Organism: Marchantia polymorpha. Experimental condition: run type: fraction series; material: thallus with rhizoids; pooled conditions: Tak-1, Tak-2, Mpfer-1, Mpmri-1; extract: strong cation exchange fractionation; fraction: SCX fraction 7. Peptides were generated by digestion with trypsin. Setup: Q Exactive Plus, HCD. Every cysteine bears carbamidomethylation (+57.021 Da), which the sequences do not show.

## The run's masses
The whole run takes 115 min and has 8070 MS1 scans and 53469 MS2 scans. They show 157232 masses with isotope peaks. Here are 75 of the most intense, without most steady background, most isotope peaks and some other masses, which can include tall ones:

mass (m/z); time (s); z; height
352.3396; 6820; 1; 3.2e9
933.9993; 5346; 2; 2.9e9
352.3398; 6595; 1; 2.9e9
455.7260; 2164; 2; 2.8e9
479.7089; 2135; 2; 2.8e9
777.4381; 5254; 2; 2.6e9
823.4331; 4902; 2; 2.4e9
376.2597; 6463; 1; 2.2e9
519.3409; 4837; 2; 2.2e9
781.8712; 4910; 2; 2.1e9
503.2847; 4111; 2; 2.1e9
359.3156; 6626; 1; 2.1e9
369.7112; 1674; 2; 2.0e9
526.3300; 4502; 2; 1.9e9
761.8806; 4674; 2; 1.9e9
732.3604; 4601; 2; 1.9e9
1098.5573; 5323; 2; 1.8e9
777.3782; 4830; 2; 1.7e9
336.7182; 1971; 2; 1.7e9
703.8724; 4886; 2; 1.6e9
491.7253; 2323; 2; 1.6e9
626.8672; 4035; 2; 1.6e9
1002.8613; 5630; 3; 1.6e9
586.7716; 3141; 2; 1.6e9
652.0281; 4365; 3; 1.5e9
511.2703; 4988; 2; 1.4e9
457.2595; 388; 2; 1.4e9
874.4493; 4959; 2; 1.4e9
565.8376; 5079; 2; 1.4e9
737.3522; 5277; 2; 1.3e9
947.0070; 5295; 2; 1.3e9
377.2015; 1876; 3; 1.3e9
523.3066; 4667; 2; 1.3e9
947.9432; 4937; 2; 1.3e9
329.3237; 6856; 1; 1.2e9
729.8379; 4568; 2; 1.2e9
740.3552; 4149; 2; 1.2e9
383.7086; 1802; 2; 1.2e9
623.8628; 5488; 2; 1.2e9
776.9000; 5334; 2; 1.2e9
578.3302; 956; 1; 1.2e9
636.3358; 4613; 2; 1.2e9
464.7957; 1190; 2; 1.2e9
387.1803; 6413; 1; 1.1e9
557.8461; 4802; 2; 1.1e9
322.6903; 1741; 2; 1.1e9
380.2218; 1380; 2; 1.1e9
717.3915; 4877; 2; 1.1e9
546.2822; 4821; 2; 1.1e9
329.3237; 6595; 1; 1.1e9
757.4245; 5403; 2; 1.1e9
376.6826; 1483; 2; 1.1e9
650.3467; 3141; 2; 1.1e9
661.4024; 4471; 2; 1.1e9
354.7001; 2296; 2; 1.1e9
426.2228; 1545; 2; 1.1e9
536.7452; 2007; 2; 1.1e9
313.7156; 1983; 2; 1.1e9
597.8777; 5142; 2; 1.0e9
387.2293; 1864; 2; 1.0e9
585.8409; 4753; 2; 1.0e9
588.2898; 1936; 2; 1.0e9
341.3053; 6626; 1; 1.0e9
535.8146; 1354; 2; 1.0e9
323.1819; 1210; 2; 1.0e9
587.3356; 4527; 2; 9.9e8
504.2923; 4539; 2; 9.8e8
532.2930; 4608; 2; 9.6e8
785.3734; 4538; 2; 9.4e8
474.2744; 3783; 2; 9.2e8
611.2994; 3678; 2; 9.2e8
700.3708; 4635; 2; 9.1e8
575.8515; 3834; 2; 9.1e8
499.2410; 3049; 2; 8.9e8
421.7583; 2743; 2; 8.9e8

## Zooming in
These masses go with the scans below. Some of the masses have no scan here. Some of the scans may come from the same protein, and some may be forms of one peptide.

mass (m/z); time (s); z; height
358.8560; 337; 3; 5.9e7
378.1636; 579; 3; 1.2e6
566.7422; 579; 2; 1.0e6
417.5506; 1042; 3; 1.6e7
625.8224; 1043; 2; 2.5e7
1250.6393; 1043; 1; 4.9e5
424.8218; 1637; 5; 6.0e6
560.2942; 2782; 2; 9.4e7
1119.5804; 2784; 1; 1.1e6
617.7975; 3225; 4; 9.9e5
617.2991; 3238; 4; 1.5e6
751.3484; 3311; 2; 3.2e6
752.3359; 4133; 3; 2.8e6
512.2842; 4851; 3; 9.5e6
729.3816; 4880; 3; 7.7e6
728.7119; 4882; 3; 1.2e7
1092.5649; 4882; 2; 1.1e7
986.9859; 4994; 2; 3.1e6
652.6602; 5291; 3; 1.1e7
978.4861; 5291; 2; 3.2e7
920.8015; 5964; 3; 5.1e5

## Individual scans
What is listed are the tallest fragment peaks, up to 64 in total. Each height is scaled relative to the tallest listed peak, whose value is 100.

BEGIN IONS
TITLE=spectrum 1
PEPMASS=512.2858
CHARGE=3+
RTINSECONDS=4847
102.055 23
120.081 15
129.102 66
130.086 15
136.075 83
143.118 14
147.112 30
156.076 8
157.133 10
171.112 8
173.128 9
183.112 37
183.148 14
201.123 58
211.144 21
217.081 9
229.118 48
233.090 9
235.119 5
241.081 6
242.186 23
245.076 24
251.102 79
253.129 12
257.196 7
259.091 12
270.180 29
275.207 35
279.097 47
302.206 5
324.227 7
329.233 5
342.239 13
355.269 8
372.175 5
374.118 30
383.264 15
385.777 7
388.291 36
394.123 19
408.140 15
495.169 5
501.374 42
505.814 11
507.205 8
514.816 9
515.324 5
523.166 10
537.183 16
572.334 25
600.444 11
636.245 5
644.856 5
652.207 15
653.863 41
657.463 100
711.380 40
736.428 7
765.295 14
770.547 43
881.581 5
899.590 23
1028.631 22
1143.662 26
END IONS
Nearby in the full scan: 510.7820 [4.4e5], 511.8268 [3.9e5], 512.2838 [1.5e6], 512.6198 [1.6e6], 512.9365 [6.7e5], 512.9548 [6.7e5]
Ions assigned: 102.055 = immonium E | 129.102 = y1-H2O | 130.086 = y1-NH3 | 136.075 = immonium Y | 143.118 = int. IG-CO | 147.112 = y1 | 171.112 = int. IG | 201.123 = a2 | 217.081 = int. DE-CO | 229.118 = b2 | 241.081 = int. EE-H2O | 242.186 = int. LK | 245.076 = int. DE | 251.102 = int. DY-CO | 257.196 = y2-H2O | 259.091 = int. EE | 270.180 = int. IGV | 275.207 = y2 | 279.097 = int. DY | 329.233 = y6^2 | 355.269 = int. ILK | 372.175 = int. EEI | 374.118 = int. DEE | 383.264 = int. IGVI | 385.777 = y7^2 | 388.291 = y3 | 394.123 = int. DYD | 408.140 = int. YDE | 501.374 = y4 | 505.814 = y9-H2O^2 | 507.205 = b4 | 514.816 = y9^2 | 523.166 = int. DYDE | 537.183 = int. YDEE | 572.334 = y10^2 | 600.444 = y5 | 636.245 = b5 | 644.856 = y11-H2O^2 | 653.863 = y11^2 | 657.463 = y6 | 711.380 = y12^2 | 765.295 = b6 | 770.547 = y7 | 881.581 = y8-H2O | 899.590 = y8 | 1028.631 = y9 | 1143.662 = y10
Interpretation: LDYDEEIGVILKK
ID confidence: 99%
Also possible: none

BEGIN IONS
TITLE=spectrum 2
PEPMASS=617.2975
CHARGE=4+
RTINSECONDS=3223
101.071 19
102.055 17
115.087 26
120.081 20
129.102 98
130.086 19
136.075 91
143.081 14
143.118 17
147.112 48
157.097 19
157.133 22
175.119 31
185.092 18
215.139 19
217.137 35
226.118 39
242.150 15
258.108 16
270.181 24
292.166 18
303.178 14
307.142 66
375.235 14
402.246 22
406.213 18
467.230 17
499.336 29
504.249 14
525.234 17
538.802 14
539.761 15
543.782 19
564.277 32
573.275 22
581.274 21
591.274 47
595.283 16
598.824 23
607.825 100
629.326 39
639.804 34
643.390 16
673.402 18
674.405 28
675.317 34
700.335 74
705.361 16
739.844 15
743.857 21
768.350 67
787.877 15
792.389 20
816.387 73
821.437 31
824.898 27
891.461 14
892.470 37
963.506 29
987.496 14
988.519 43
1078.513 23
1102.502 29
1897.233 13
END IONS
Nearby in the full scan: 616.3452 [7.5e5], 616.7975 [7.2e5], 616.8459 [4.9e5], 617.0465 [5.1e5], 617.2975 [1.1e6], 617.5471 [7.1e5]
Ions assigned: 101.071 = immonium Q | 102.055 = immonium E | 120.081 = b2-H2O^2 | 129.102 = y1-H2O | 130.086 = y1-NH3 | 136.075 = immonium Y | 147.112 = y1 | 467.230 = y12^3 | 499.336 = y4 | 629.326 = b6 | 700.335 = y12^2 | 743.857 = y13^2 | 792.389 = b7 | 1102.502 = y9
Interpretation: KQSGLDYTSSPSIDEDEDVRPK
ID confidence: 90%
Also possible: none

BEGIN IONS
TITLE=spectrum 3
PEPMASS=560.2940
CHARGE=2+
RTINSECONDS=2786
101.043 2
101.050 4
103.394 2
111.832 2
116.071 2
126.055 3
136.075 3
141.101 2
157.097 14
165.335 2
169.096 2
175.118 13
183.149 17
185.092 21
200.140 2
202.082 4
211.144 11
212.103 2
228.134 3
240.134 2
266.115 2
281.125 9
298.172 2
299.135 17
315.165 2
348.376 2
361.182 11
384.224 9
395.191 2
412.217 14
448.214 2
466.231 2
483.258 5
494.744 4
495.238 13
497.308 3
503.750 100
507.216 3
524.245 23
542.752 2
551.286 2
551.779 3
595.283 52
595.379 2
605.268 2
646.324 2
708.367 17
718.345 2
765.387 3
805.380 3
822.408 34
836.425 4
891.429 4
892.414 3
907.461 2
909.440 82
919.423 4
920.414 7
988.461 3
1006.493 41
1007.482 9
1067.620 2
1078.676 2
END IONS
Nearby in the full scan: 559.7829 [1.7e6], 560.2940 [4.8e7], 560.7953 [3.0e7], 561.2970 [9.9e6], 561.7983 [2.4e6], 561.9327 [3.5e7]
Ions assigned: 136.075 = immonium Y | 157.097 = int. PS-CO | 175.118 = y1 | 183.149 = a2 | 185.092 = int. PS | 200.140 = int. NL-CO | 202.082 = int. SN | 211.144 = b2 | 228.134 = int. NL | 281.125 = int. PSN-H2O | 298.172 = b3 | 299.135 = int. PSN | 315.165 = int. SNL | 361.182 = y3 | 384.224 = a4 | 395.191 = b4-NH3 | 412.217 = b4 | 483.258 = int. PSNLA | 494.744 = y9-H2O^2 | 495.238 = y9-NH3^2 | 503.750 = y9^2 | 507.216 = y4-NH3 | 524.245 = y4 | 551.286 = precursor-H2O^2 | 551.779 = precursor-NH3^2 | 595.283 = y5 | 708.367 = y6 | 805.380 = y7-NH3 | 822.408 = y7 | 891.429 = y8-H2O | 892.414 = y8-NH3 | 909.440 = y8 | 1006.493 = y9
Interpretation: IPSNLAYGER
ID confidence: 99%
Also possible: none

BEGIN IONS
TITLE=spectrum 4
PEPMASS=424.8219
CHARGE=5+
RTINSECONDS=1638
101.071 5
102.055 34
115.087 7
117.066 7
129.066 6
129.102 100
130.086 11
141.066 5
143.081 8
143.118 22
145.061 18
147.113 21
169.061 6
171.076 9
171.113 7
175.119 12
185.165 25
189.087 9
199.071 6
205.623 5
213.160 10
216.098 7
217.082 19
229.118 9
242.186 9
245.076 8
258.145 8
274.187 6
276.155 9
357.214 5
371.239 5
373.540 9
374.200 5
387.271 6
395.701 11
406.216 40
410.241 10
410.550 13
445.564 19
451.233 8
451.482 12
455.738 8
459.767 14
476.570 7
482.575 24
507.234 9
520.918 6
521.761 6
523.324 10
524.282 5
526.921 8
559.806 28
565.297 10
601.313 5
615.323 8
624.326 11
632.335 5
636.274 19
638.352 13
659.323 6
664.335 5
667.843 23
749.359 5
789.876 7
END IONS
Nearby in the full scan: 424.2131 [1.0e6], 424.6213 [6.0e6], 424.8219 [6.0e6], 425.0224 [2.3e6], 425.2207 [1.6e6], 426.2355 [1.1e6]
Ions assigned: none
Interpretation: no confident match

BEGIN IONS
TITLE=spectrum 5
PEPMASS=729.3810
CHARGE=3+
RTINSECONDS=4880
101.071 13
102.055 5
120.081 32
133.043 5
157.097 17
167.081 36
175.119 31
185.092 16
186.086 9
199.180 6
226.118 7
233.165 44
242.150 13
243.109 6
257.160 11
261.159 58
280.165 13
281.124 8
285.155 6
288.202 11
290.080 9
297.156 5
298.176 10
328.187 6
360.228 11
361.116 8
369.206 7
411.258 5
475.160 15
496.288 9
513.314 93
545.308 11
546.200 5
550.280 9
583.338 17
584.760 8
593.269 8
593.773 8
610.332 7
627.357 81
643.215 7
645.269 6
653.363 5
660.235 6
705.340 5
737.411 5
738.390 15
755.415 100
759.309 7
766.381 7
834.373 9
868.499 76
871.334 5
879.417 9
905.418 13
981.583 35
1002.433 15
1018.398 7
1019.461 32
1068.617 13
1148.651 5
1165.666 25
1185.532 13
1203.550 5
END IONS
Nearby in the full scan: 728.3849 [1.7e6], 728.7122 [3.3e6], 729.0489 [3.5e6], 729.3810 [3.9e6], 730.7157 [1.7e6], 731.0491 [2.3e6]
Ions assigned: 101.071 = immonium Q | 102.055 = immonium E | 120.081 = immonium F | 133.043 = immonium C(cam) | 157.097 = int. VG | 167.081 = int. PS-H2O | 175.119 = y1 | 185.092 = int. PS | 186.086 = int. GQ | 226.118 = int. PQ | 233.165 = a2 | 242.150 = int. LQ | 243.109 = int. QN | 257.160 = y4^2 | 261.159 = b2 | 280.165 = int. PSL-H2O | 285.155 = int. VGQ | 288.202 = y2 | 290.080 = int. CE | 298.176 = int. PSL | 360.228 = b3 | 361.116 = int. CEA | 411.258 = int. PSLL | 475.160 = int. GQCE | 496.288 = y4-NH3 | 513.314 = y4 | 545.308 = b5 | 583.338 = y10^2 | 610.332 = y5-NH3 | 627.357 = y5 | 653.363 = int. PSLLQN | 705.340 = b6 | 738.390 = y6-NH3 | 755.415 = y6 | 834.373 = b7 | 868.499 = y7 | 905.418 = b8 | 981.583 = y8 | 1002.433 = b9-NH3 | 1019.461 = b9 | 1068.617 = y9 | 1148.651 = y10-NH3 | 1165.666 = y10 | 1185.532 = b11-H2O | 1203.550 = b11
Interpretation: LFVGQCEANPSLLQNPQLR selected as M+2
ID confidence: 99%
Also possible: none

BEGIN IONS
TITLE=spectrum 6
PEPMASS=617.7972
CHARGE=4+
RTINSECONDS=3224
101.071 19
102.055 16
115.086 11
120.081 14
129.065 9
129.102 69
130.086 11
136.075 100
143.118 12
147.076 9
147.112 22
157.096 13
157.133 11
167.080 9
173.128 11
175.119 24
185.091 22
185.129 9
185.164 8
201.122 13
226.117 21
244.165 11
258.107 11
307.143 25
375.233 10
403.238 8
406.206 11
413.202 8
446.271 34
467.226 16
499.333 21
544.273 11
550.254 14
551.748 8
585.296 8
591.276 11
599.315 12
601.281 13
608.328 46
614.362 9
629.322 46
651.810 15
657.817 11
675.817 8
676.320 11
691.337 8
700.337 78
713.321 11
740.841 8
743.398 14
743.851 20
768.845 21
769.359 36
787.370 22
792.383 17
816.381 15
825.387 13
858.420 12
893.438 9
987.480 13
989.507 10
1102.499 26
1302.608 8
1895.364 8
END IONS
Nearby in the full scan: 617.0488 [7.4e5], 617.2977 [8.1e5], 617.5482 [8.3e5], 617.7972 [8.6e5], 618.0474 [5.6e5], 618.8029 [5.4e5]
Ions assigned: 101.071 = immonium Q | 102.055 = immonium E | 120.081 = b2-H2O^2 | 129.102 = y1-H2O | 130.086 = y1-NH3 | 136.075 = immonium Y | 147.112 = y1 | 157.096 = int. SP-CO | 167.080 = int. SP-H2O | 173.128 = int. SI-CO | 185.091 = int. SP | 201.122 = int. SI | 244.165 = y2 | 413.202 = int. PSID | 467.226 = y12^3 | 499.333 = y4 | 551.748 = y9^2 | 614.362 = y5 | 629.322 = b6 | 651.810 = y11^2 | 691.337 = y12-H2O^2 | 700.337 = y12^2 | 743.398 = y6 | 743.851 = y13^2 | 787.370 = y14^2 | 792.383 = b7 | 858.420 = y7 | 893.438 = b8 | 987.480 = y8 | 1102.499 = y9 | 1302.608 = y11
Interpretation: KQSGLDYTSSPSIDEDEDVRPK selected as M+2
ID confidence: 99%
Also possible: none

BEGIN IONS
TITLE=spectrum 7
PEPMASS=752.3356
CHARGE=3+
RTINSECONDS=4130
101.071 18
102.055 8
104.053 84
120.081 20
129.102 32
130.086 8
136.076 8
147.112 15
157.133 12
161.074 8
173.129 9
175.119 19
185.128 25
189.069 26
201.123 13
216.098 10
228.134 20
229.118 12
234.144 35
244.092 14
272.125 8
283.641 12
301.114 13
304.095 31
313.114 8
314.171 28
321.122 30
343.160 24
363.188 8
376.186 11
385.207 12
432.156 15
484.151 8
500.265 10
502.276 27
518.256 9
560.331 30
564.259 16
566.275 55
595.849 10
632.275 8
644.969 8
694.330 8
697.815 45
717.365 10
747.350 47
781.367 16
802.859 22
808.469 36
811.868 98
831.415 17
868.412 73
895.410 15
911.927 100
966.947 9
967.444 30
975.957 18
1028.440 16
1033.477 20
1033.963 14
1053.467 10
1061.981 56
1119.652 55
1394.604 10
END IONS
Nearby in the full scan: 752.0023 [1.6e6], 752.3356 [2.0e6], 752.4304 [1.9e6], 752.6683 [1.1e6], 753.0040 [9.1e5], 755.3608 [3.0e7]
Ions assigned: 101.071 = immonium Q | 102.055 = immonium E | 104.053 = immonium M | 129.102 = y1-H2O | 130.086 = y1-NH3 | 147.112 = y1 | 161.074 = a2 | 173.129 = int. SI-CO | 189.069 = b2 | 201.123 = int. SI | 216.098 = int. QS | 229.118 = int. EV | 234.144 = y2 | 244.092 = int. DQ | 301.114 = int. GDQ | 304.095 = b3 | 363.188 = y3 | 432.156 = b4 | 632.275 = b6 | 697.815 = y12^2 | 747.350 = y13^2 | 802.859 = y14-H2O^2 | 811.868 = y14^2 | 868.412 = y15^2 | 911.927 = y16^2 | 966.947 = y17-H2O^2 | 967.444 = y17-NH3^2 | 975.957 = y17^2 | 1033.477 = y18^2 | 1053.467 = y19-NH3^2 | 1061.981 = y19^2
Interpretation: MGDQSIEVTEEMRDAAQESK selected as M+1
ID confidence: 99%
Also possible: none

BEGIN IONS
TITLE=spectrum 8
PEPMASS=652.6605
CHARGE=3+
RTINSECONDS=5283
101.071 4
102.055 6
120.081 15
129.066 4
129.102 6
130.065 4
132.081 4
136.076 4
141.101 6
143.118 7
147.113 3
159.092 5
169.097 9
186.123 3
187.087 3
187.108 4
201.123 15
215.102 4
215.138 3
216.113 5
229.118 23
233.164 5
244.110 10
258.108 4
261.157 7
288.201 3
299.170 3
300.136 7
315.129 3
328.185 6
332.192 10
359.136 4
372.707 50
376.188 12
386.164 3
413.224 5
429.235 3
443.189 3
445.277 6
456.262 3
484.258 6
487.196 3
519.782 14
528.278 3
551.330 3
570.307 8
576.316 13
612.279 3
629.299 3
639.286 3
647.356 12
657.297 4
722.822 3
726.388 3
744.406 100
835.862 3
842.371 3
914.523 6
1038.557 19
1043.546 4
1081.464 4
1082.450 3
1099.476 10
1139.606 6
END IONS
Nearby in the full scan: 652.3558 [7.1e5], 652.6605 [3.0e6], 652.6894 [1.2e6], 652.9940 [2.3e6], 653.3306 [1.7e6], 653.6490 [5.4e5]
Ions assigned: 101.071 = immonium Q | 102.055 = immonium E | 129.066 = int. GA | 129.102 = y1-H2O | 141.101 = int. PA-CO | 147.113 = y1 | 159.092 = immonium W | 169.097 = int. PA | 186.123 = y2-H2O | 187.108 = y2-NH3 | 216.113 = a2 | 244.110 = b2 | 258.108 = int. GAE | 261.157 = y3 | 299.170 = int. QGI | 300.136 = int. PAM | 315.129 = int. GAEG | 332.192 = y4 | 359.136 = b3 | 372.707 = y8^2 | 386.164 = int. QGAE | 413.224 = int. IPAM | 445.277 = y5 | 484.258 = int. PAMLA | 487.196 = b4 | 576.316 = y6 | 629.299 = a6 | 639.286 = b6-H2O | 647.356 = y7 | 657.297 = b6 | 726.388 = y16-H2O^2 | 744.406 = y8 | 842.371 = b8 | 914.523 = y10 | 1043.546 = y11 | 1081.464 = b11-H2O | 1082.450 = b11-NH3 | 1099.476 = b11
Interpretation: GWDQGIQGAEGIPAMLAGGK
ID confidence: 99%
Also possible: none

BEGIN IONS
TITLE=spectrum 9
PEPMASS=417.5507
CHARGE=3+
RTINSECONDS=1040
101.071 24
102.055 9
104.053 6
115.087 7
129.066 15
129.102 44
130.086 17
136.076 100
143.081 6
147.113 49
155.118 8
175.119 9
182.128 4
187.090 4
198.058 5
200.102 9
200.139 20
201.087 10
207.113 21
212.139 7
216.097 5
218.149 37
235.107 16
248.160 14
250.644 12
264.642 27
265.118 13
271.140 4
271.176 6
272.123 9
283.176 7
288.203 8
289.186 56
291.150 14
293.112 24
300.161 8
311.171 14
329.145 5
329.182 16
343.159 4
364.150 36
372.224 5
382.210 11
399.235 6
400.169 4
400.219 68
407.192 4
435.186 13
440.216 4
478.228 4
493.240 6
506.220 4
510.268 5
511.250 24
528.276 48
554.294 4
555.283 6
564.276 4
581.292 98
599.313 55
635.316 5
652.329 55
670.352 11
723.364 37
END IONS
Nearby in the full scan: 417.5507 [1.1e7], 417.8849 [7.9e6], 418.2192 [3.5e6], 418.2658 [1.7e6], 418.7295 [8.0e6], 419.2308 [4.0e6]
Ions assigned: 101.071 = immonium Q | 102.055 = immonium E | 115.087 = int. AA-CO | 129.102 = y1-H2O | 130.086 = y1-NH3 | 136.076 = immonium Y | 143.081 = int. AA | 147.113 = y1 | 182.128 = b2-H2O | 200.102 = int. AQ | 200.139 = b2 | 201.087 = int. AE | 207.113 = int. AY-CO | 218.149 = y2 | 235.107 = int. AY | 264.642 = b5^2 | 265.118 = int. YE-CO | 271.140 = int. AQA | 271.176 = y3-H2O | 272.123 = int. AEA | 289.186 = y3 | 291.150 = y5^2 | 293.112 = int. YE | 300.161 = b6^2 | 311.171 = b3-H2O | 329.145 = int. EAQ | 329.182 = b3 | 364.150 = int. AYE | 372.224 = a4 | 382.210 = b4-H2O | 400.219 = b4 | 435.186 = int. AAYE | 510.268 = b5-H2O | 511.250 = b5-NH3 | 528.276 = b5 | 581.292 = y5 | 599.313 = b6 | 652.329 = y6 | 670.352 = b7 | 723.364 = y7
Interpretation: KAEAQAAYEAAK
ID confidence: 99%
Also possible: none

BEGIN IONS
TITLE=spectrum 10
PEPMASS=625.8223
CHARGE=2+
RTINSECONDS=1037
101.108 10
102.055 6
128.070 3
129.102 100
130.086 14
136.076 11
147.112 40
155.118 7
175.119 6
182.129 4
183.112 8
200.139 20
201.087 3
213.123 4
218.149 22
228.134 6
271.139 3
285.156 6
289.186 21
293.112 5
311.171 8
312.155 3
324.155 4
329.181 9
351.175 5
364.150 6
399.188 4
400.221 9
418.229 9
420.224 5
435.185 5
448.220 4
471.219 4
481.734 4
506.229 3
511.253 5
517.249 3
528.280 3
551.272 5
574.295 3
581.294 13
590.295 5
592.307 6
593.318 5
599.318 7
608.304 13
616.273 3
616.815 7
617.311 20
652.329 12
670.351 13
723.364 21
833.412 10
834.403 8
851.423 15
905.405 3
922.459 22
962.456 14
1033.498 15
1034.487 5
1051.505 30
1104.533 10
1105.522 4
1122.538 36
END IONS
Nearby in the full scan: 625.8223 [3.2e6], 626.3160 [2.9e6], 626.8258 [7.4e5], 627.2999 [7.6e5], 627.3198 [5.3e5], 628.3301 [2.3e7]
Same neutral mass as scan 9, in a different charge state and at about the same time. The peaks in common include that scan's b6, b7, y1, y2, y3, y5, y6 and y7.
Ions assigned: 101.108 = a1 | 102.055 = immonium E | 129.102 = y1-H2O | 130.086 = y1-NH3 | 136.076 = immonium Y | 147.112 = y1 | 182.129 = b2-H2O | 183.112 = b2-NH3 | 200.139 = b2 | 201.087 = int. AE | 218.149 = y2 | 271.139 = int. AQA | 289.186 = y3 | 293.112 = int. YE | 311.171 = b3-H2O | 312.155 = b3-NH3 | 329.181 = b3 | 364.150 = int. AYE | 400.221 = b4 | 418.229 = y4 | 435.185 = int. AAYE | 481.734 = b9^2 | 511.253 = b5-NH3 | 517.249 = b10^2 | 528.280 = b5 | 581.294 = y5 | 599.318 = b6 | 616.815 = precursor-H2O^2 | 617.311 = precursor-NH3^2 | 652.329 = y6 | 670.351 = b7 | 723.364 = y7 | 833.412 = b8 | 834.403 = y8-NH3 | 851.423 = y8 | 922.459 = y9 | 962.456 = b9 | 1033.498 = b10 | 1034.487 = y10-NH3 | 1051.505 = y10 | 1104.533 = b11 | 1105.522 = y11-NH3 | 1122.538 = y11
Interpretation: KAEAQAAYEAAK
ID confidence: 99%
Also possible: none

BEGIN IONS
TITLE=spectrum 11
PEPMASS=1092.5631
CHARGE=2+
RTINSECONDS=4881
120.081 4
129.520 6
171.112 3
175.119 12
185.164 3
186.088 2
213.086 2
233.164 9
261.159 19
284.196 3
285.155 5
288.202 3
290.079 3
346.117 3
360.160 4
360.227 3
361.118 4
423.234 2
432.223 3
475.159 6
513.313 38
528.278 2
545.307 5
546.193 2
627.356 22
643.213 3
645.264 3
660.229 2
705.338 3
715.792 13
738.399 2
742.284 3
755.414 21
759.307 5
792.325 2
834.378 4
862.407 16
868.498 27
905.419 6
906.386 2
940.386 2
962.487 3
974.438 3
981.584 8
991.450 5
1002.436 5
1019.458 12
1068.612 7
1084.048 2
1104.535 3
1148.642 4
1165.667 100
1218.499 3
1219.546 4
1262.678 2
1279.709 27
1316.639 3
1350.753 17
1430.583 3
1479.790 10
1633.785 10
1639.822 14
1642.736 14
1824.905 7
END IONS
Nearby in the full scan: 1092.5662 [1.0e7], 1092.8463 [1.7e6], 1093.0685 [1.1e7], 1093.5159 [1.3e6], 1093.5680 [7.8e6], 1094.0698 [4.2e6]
Ions assigned: 120.081 = immonium F | 175.119 = y1 | 186.088 = int. GQ | 233.164 = a2 | 261.159 = b2 | 285.155 = int. VGQ | 288.202 = y2 | 290.079 = int. CE | 346.117 = int. GQC | 360.227 = b3 | 361.118 = int. CEA | 432.223 = int. FVGQ | 475.159 = int. GQCE | 513.313 = y4 | 528.278 = b5-NH3 | 545.307 = b5 | 627.356 = y5 | 705.338 = b6 | 755.414 = y6 | 834.378 = b7 | 868.498 = y7 | 905.419 = b8 | 962.487 = y17^2 | 981.584 = y8 | 1002.436 = b9-NH3 | 1019.458 = b9 | 1068.612 = y9 | 1084.048 = precursor-NH3^2 | 1148.642 = y10-NH3 | 1165.667 = y10 | 1262.678 = y11-NH3 | 1279.709 = y11 | 1316.639 = b12 | 1350.753 = y12 | 1479.790 = y13 | 1639.822 = y14 | 1824.905 = y16
Interpretation: LFVGQCEANPSLLQNPQLR
ID confidence: 99%
Also possible: none

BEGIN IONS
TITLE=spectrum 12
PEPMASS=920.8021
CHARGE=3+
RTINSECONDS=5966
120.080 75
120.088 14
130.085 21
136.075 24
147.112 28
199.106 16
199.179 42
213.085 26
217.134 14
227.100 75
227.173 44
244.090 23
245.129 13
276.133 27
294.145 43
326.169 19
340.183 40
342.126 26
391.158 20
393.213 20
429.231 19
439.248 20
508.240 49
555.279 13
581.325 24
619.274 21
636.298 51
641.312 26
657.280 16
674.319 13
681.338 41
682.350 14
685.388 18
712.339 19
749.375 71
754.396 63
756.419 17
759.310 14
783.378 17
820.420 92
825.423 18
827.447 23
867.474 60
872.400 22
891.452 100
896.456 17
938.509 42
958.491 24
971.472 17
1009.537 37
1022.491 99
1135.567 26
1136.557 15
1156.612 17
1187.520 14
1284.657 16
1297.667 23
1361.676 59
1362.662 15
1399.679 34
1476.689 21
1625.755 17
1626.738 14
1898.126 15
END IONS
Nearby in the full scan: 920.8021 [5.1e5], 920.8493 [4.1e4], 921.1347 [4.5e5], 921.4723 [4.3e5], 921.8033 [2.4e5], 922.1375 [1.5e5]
Ions assigned: 120.080 = immonium F | 130.085 = y1-NH3 | 147.112 = y1 | 199.106 = int. PE-CO | 199.179 = a2 | 213.085 = int. DP | 217.134 = int. IM-CO | 227.100 = int. PE | 227.173 = b2 | 244.090 = int. QD | 245.129 = int. IM | 276.133 = y2-H2O | 294.145 = y2 | 326.169 = int. PDL | 340.183 = int. PEI | 342.126 = int. DPE | 391.158 = int. FQD | 393.213 = y3 | 429.231 = b4 | 439.248 = int. PDLL | 508.240 = y4 | 581.325 = int. PDLLAA | 619.274 = y5-NH3 | 636.298 = y5 | 641.312 = b6 | 681.338 = y12^2 | 749.375 = y6 | 754.396 = b7 | 756.419 = y7-CH4SO | 820.420 = y7 | 867.474 = b8 | 891.452 = y8 | 938.509 = b9 | 958.491 = y9-CH4SO | 1009.537 = b10 | 1022.491 = y9 | 1135.567 = y10 | 1156.612 = b11 | 1297.667 = y12-CH4SO | 1361.676 = y12 | 1476.689 = y13
Interpretation: ILSDPDLLAAFQDPEIMAALQDVM[+15.9949]K
ID confidence: 99%
Also possible: none

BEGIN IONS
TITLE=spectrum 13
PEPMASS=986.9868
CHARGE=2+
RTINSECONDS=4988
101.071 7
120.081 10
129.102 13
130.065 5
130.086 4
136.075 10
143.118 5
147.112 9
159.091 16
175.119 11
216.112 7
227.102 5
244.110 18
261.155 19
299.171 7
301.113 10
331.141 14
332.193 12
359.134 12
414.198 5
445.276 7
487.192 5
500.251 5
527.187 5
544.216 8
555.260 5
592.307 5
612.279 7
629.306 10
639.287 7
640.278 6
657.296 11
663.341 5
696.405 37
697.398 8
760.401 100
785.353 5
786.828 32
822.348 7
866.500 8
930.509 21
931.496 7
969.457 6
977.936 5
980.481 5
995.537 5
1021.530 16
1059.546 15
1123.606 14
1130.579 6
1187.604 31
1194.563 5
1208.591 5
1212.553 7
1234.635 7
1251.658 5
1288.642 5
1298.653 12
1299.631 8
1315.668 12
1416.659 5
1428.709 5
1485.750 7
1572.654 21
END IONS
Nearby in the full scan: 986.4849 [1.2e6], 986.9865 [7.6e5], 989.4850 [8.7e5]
Ions assigned: 101.071 = immonium Q | 129.102 = y1-H2O | 130.086 = y1-NH3 | 147.112 = y1 | 159.091 = immonium W | 216.112 = a2 | 244.110 = b2 | 261.155 = y3 | 299.171 = int. QGI | 301.113 = int. DQG | 331.141 = a3 | 332.193 = y4 | 359.134 = b3 | 414.198 = int. DQGI | 445.276 = y5 | 487.192 = b4 | 500.251 = int. PAM[+15.9949]LA | 527.187 = b5-NH3 | 544.216 = b5 | 592.307 = y6 | 629.306 = a6 | 639.287 = b6-H2O | 640.278 = b6-NH3 | 657.296 = b6 | 663.341 = y7 | 696.405 = y8-CH4SO | 760.401 = y8 | 785.353 = b7 | 930.509 = y10 | 1059.546 = y11 | 1123.606 = y13-CH4SO | 1130.579 = y12 | 1187.604 = y13 | 1194.563 = b12-H2O | 1212.553 = b12 | 1251.658 = y14-CH4SO | 1298.653 = y14-NH3 | 1315.668 = y14 | 1485.750 = y16
Interpretation: GWDQGIQGAEGIPAM[+15.9949]LAGGK selected as M+1
ID confidence: 99%
Also possible: none

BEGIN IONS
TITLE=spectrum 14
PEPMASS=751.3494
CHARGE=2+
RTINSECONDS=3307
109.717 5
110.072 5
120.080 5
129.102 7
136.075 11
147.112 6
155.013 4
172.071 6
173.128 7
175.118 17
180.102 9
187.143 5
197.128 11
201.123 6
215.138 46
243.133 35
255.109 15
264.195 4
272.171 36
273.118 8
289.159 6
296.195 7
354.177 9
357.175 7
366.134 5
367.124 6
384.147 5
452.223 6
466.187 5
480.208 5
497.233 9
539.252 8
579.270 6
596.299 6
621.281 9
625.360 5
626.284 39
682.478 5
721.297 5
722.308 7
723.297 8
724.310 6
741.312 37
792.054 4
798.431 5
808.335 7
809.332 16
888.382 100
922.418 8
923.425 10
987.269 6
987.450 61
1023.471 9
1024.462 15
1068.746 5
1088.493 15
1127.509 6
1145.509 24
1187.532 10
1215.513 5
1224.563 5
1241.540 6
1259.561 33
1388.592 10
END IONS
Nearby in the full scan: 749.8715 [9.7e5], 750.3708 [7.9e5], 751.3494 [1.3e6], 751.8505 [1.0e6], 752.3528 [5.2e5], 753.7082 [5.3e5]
Ions assigned: 120.080 = immonium F | 136.075 = immonium Y | 172.071 = int. NG | 173.128 = int. TV-CO | 175.118 = y1 | 201.123 = int. TV | 215.138 = a2 | 243.133 = b2 | 255.109 = int. NGT-H2O | 273.118 = int. NGT | 289.159 = y2 | 357.175 = b3 | 452.223 = y3 | 497.233 = b5-H2O | 539.252 = y4 | 596.299 = b6-H2O | 621.281 = y11-H2O^2 | 626.284 = y5 | 723.297 = y6-H2O | 741.312 = y6 | 888.382 = y7 | 987.450 = y8 | 1088.493 = y9 | 1127.509 = y10-H2O | 1145.509 = y10 | 1241.540 = y11-H2O | 1259.561 = y11 | 1388.592 = y12
Interpretation: LENGTVFDSSYNR
ID confidence: 99%
Also possible: none

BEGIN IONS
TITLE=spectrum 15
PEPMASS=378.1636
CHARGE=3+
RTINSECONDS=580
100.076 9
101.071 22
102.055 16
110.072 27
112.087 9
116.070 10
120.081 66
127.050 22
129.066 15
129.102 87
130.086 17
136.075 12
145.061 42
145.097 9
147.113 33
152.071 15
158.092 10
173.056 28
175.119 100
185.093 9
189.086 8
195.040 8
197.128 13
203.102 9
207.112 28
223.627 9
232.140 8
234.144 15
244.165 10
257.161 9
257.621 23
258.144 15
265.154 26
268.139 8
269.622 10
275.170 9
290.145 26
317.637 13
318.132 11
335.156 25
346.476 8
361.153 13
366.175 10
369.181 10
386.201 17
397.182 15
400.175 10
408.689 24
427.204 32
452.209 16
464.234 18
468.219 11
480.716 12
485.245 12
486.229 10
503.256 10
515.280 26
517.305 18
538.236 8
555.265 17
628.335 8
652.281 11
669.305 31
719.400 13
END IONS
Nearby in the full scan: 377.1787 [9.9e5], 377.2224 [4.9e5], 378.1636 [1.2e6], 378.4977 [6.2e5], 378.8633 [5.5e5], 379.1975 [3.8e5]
Ions assigned: 101.071 = immonium Q | 110.072 = immonium H | 112.087 = immonium R-NH3 | 120.081 = immonium F | 145.061 = a2 | 158.092 = y1-NH3 | 173.056 = b2 | 175.119 = y1 | 269.622 = y4-NH3^2 | 290.145 = y2 | 335.156 = y5^2 | 400.175 = y6-NH3^2 | 408.689 = y6^2 | 427.204 = y3 | 452.209 = y7^2 | 480.716 = y8^2 | 538.236 = y4-NH3 | 555.265 = y4 | 652.281 = y5-NH3 | 669.305 = y5
Interpretation: DGGSFNQHDR
ID confidence: 99%
Also possible: none

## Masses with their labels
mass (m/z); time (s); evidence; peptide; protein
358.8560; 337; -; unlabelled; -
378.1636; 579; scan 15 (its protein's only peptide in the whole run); DGGSFNQHDR; CCHC-type domain-containing protein (A0AAF6B802) (rests on one peptide)
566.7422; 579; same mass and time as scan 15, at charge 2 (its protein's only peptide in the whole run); DGGSFNQHDR; CCHC-type domain-containing protein (A0AAF6B802) (rests on one peptide)
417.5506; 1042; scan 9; KAEAQAAYEAAK; STI1 domain-containing protein (A0AAF6ANZ0)
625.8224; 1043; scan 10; KAEAQAAYEAAK; STI1 domain-containing protein (A0AAF6ANZ0)
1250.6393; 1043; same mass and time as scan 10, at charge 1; KAEAQAAYEAAK; STI1 domain-containing protein (A0AAF6ANZ0)
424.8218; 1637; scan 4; unlabelled; -
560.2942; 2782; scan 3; IPSNLAYGER; peptidylprolyl isomerase (A0A176W365)
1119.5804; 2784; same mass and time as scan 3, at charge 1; IPSNLAYGER; peptidylprolyl isomerase (A0A176W365)
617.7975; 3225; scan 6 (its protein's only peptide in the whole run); KQSGLDYTSSPSIDEDEDVRPK selected as M+2; Uncharacterized protein (A0A176WBI9) (rests on one peptide)
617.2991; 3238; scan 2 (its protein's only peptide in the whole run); KQSGLDYTSSPSIDEDEDVRPK; Uncharacterized protein (A0A176WBI9) (rests on one peptide)
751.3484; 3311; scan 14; LENGTVFDSSYNR; peptidylprolyl isomerase (A0A176W365)
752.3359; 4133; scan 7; MGDQSIEVTEEMRDAAQESK selected as M+1; STI1 domain-containing protein (A0AAF6ANZ0)
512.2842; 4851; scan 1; LDYDEEIGVILKK; STI1 domain-containing protein (A0AAF6ANZ0)
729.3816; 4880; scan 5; LFVGQCEANPSLLQNPQLR selected as M+2; STI1 domain-containing protein (A0AAF6ANZ0)
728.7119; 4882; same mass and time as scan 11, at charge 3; LFVGQCEANPSLLQNPQLR; STI1 domain-containing protein (A0AAF6ANZ0)
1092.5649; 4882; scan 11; LFVGQCEANPSLLQNPQLR; STI1 domain-containing protein (A0AAF6ANZ0)
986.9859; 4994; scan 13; GWDQGIQGAEGIPAM[+15.9949]LAGGK selected as M+1; peptidylprolyl isomerase (A0A176W365)
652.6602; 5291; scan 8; GWDQGIQGAEGIPAMLAGGK; peptidylprolyl isomerase (A0A176W365)
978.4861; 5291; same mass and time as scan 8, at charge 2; GWDQGIQGAEGIPAMLAGGK; peptidylprolyl isomerase (A0A176W365)
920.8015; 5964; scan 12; ILSDPDLLAAFQDPEIMAALQDVM[+15.9949]K; STI1 domain-containing protein (A0AAF6ANZ0)

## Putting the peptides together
- Scans 1, 5, 7, 9, 10, 11 and 12: 5 peptides of STI1 domain-containing protein (Mp_1g11300, A0AAF6ANZ0). These scans cover residues 11-29, 120-139, 232-244, 279-290 and 361-385 of its 421 residues.
- Scans 3, 8, 13 and 14: 3 peptides of peptidylprolyl isomerase (AXG93_4542s1470, A0A176W365). These scans cover residues 214-226, 242-261 and 266-275 of its 302 residues.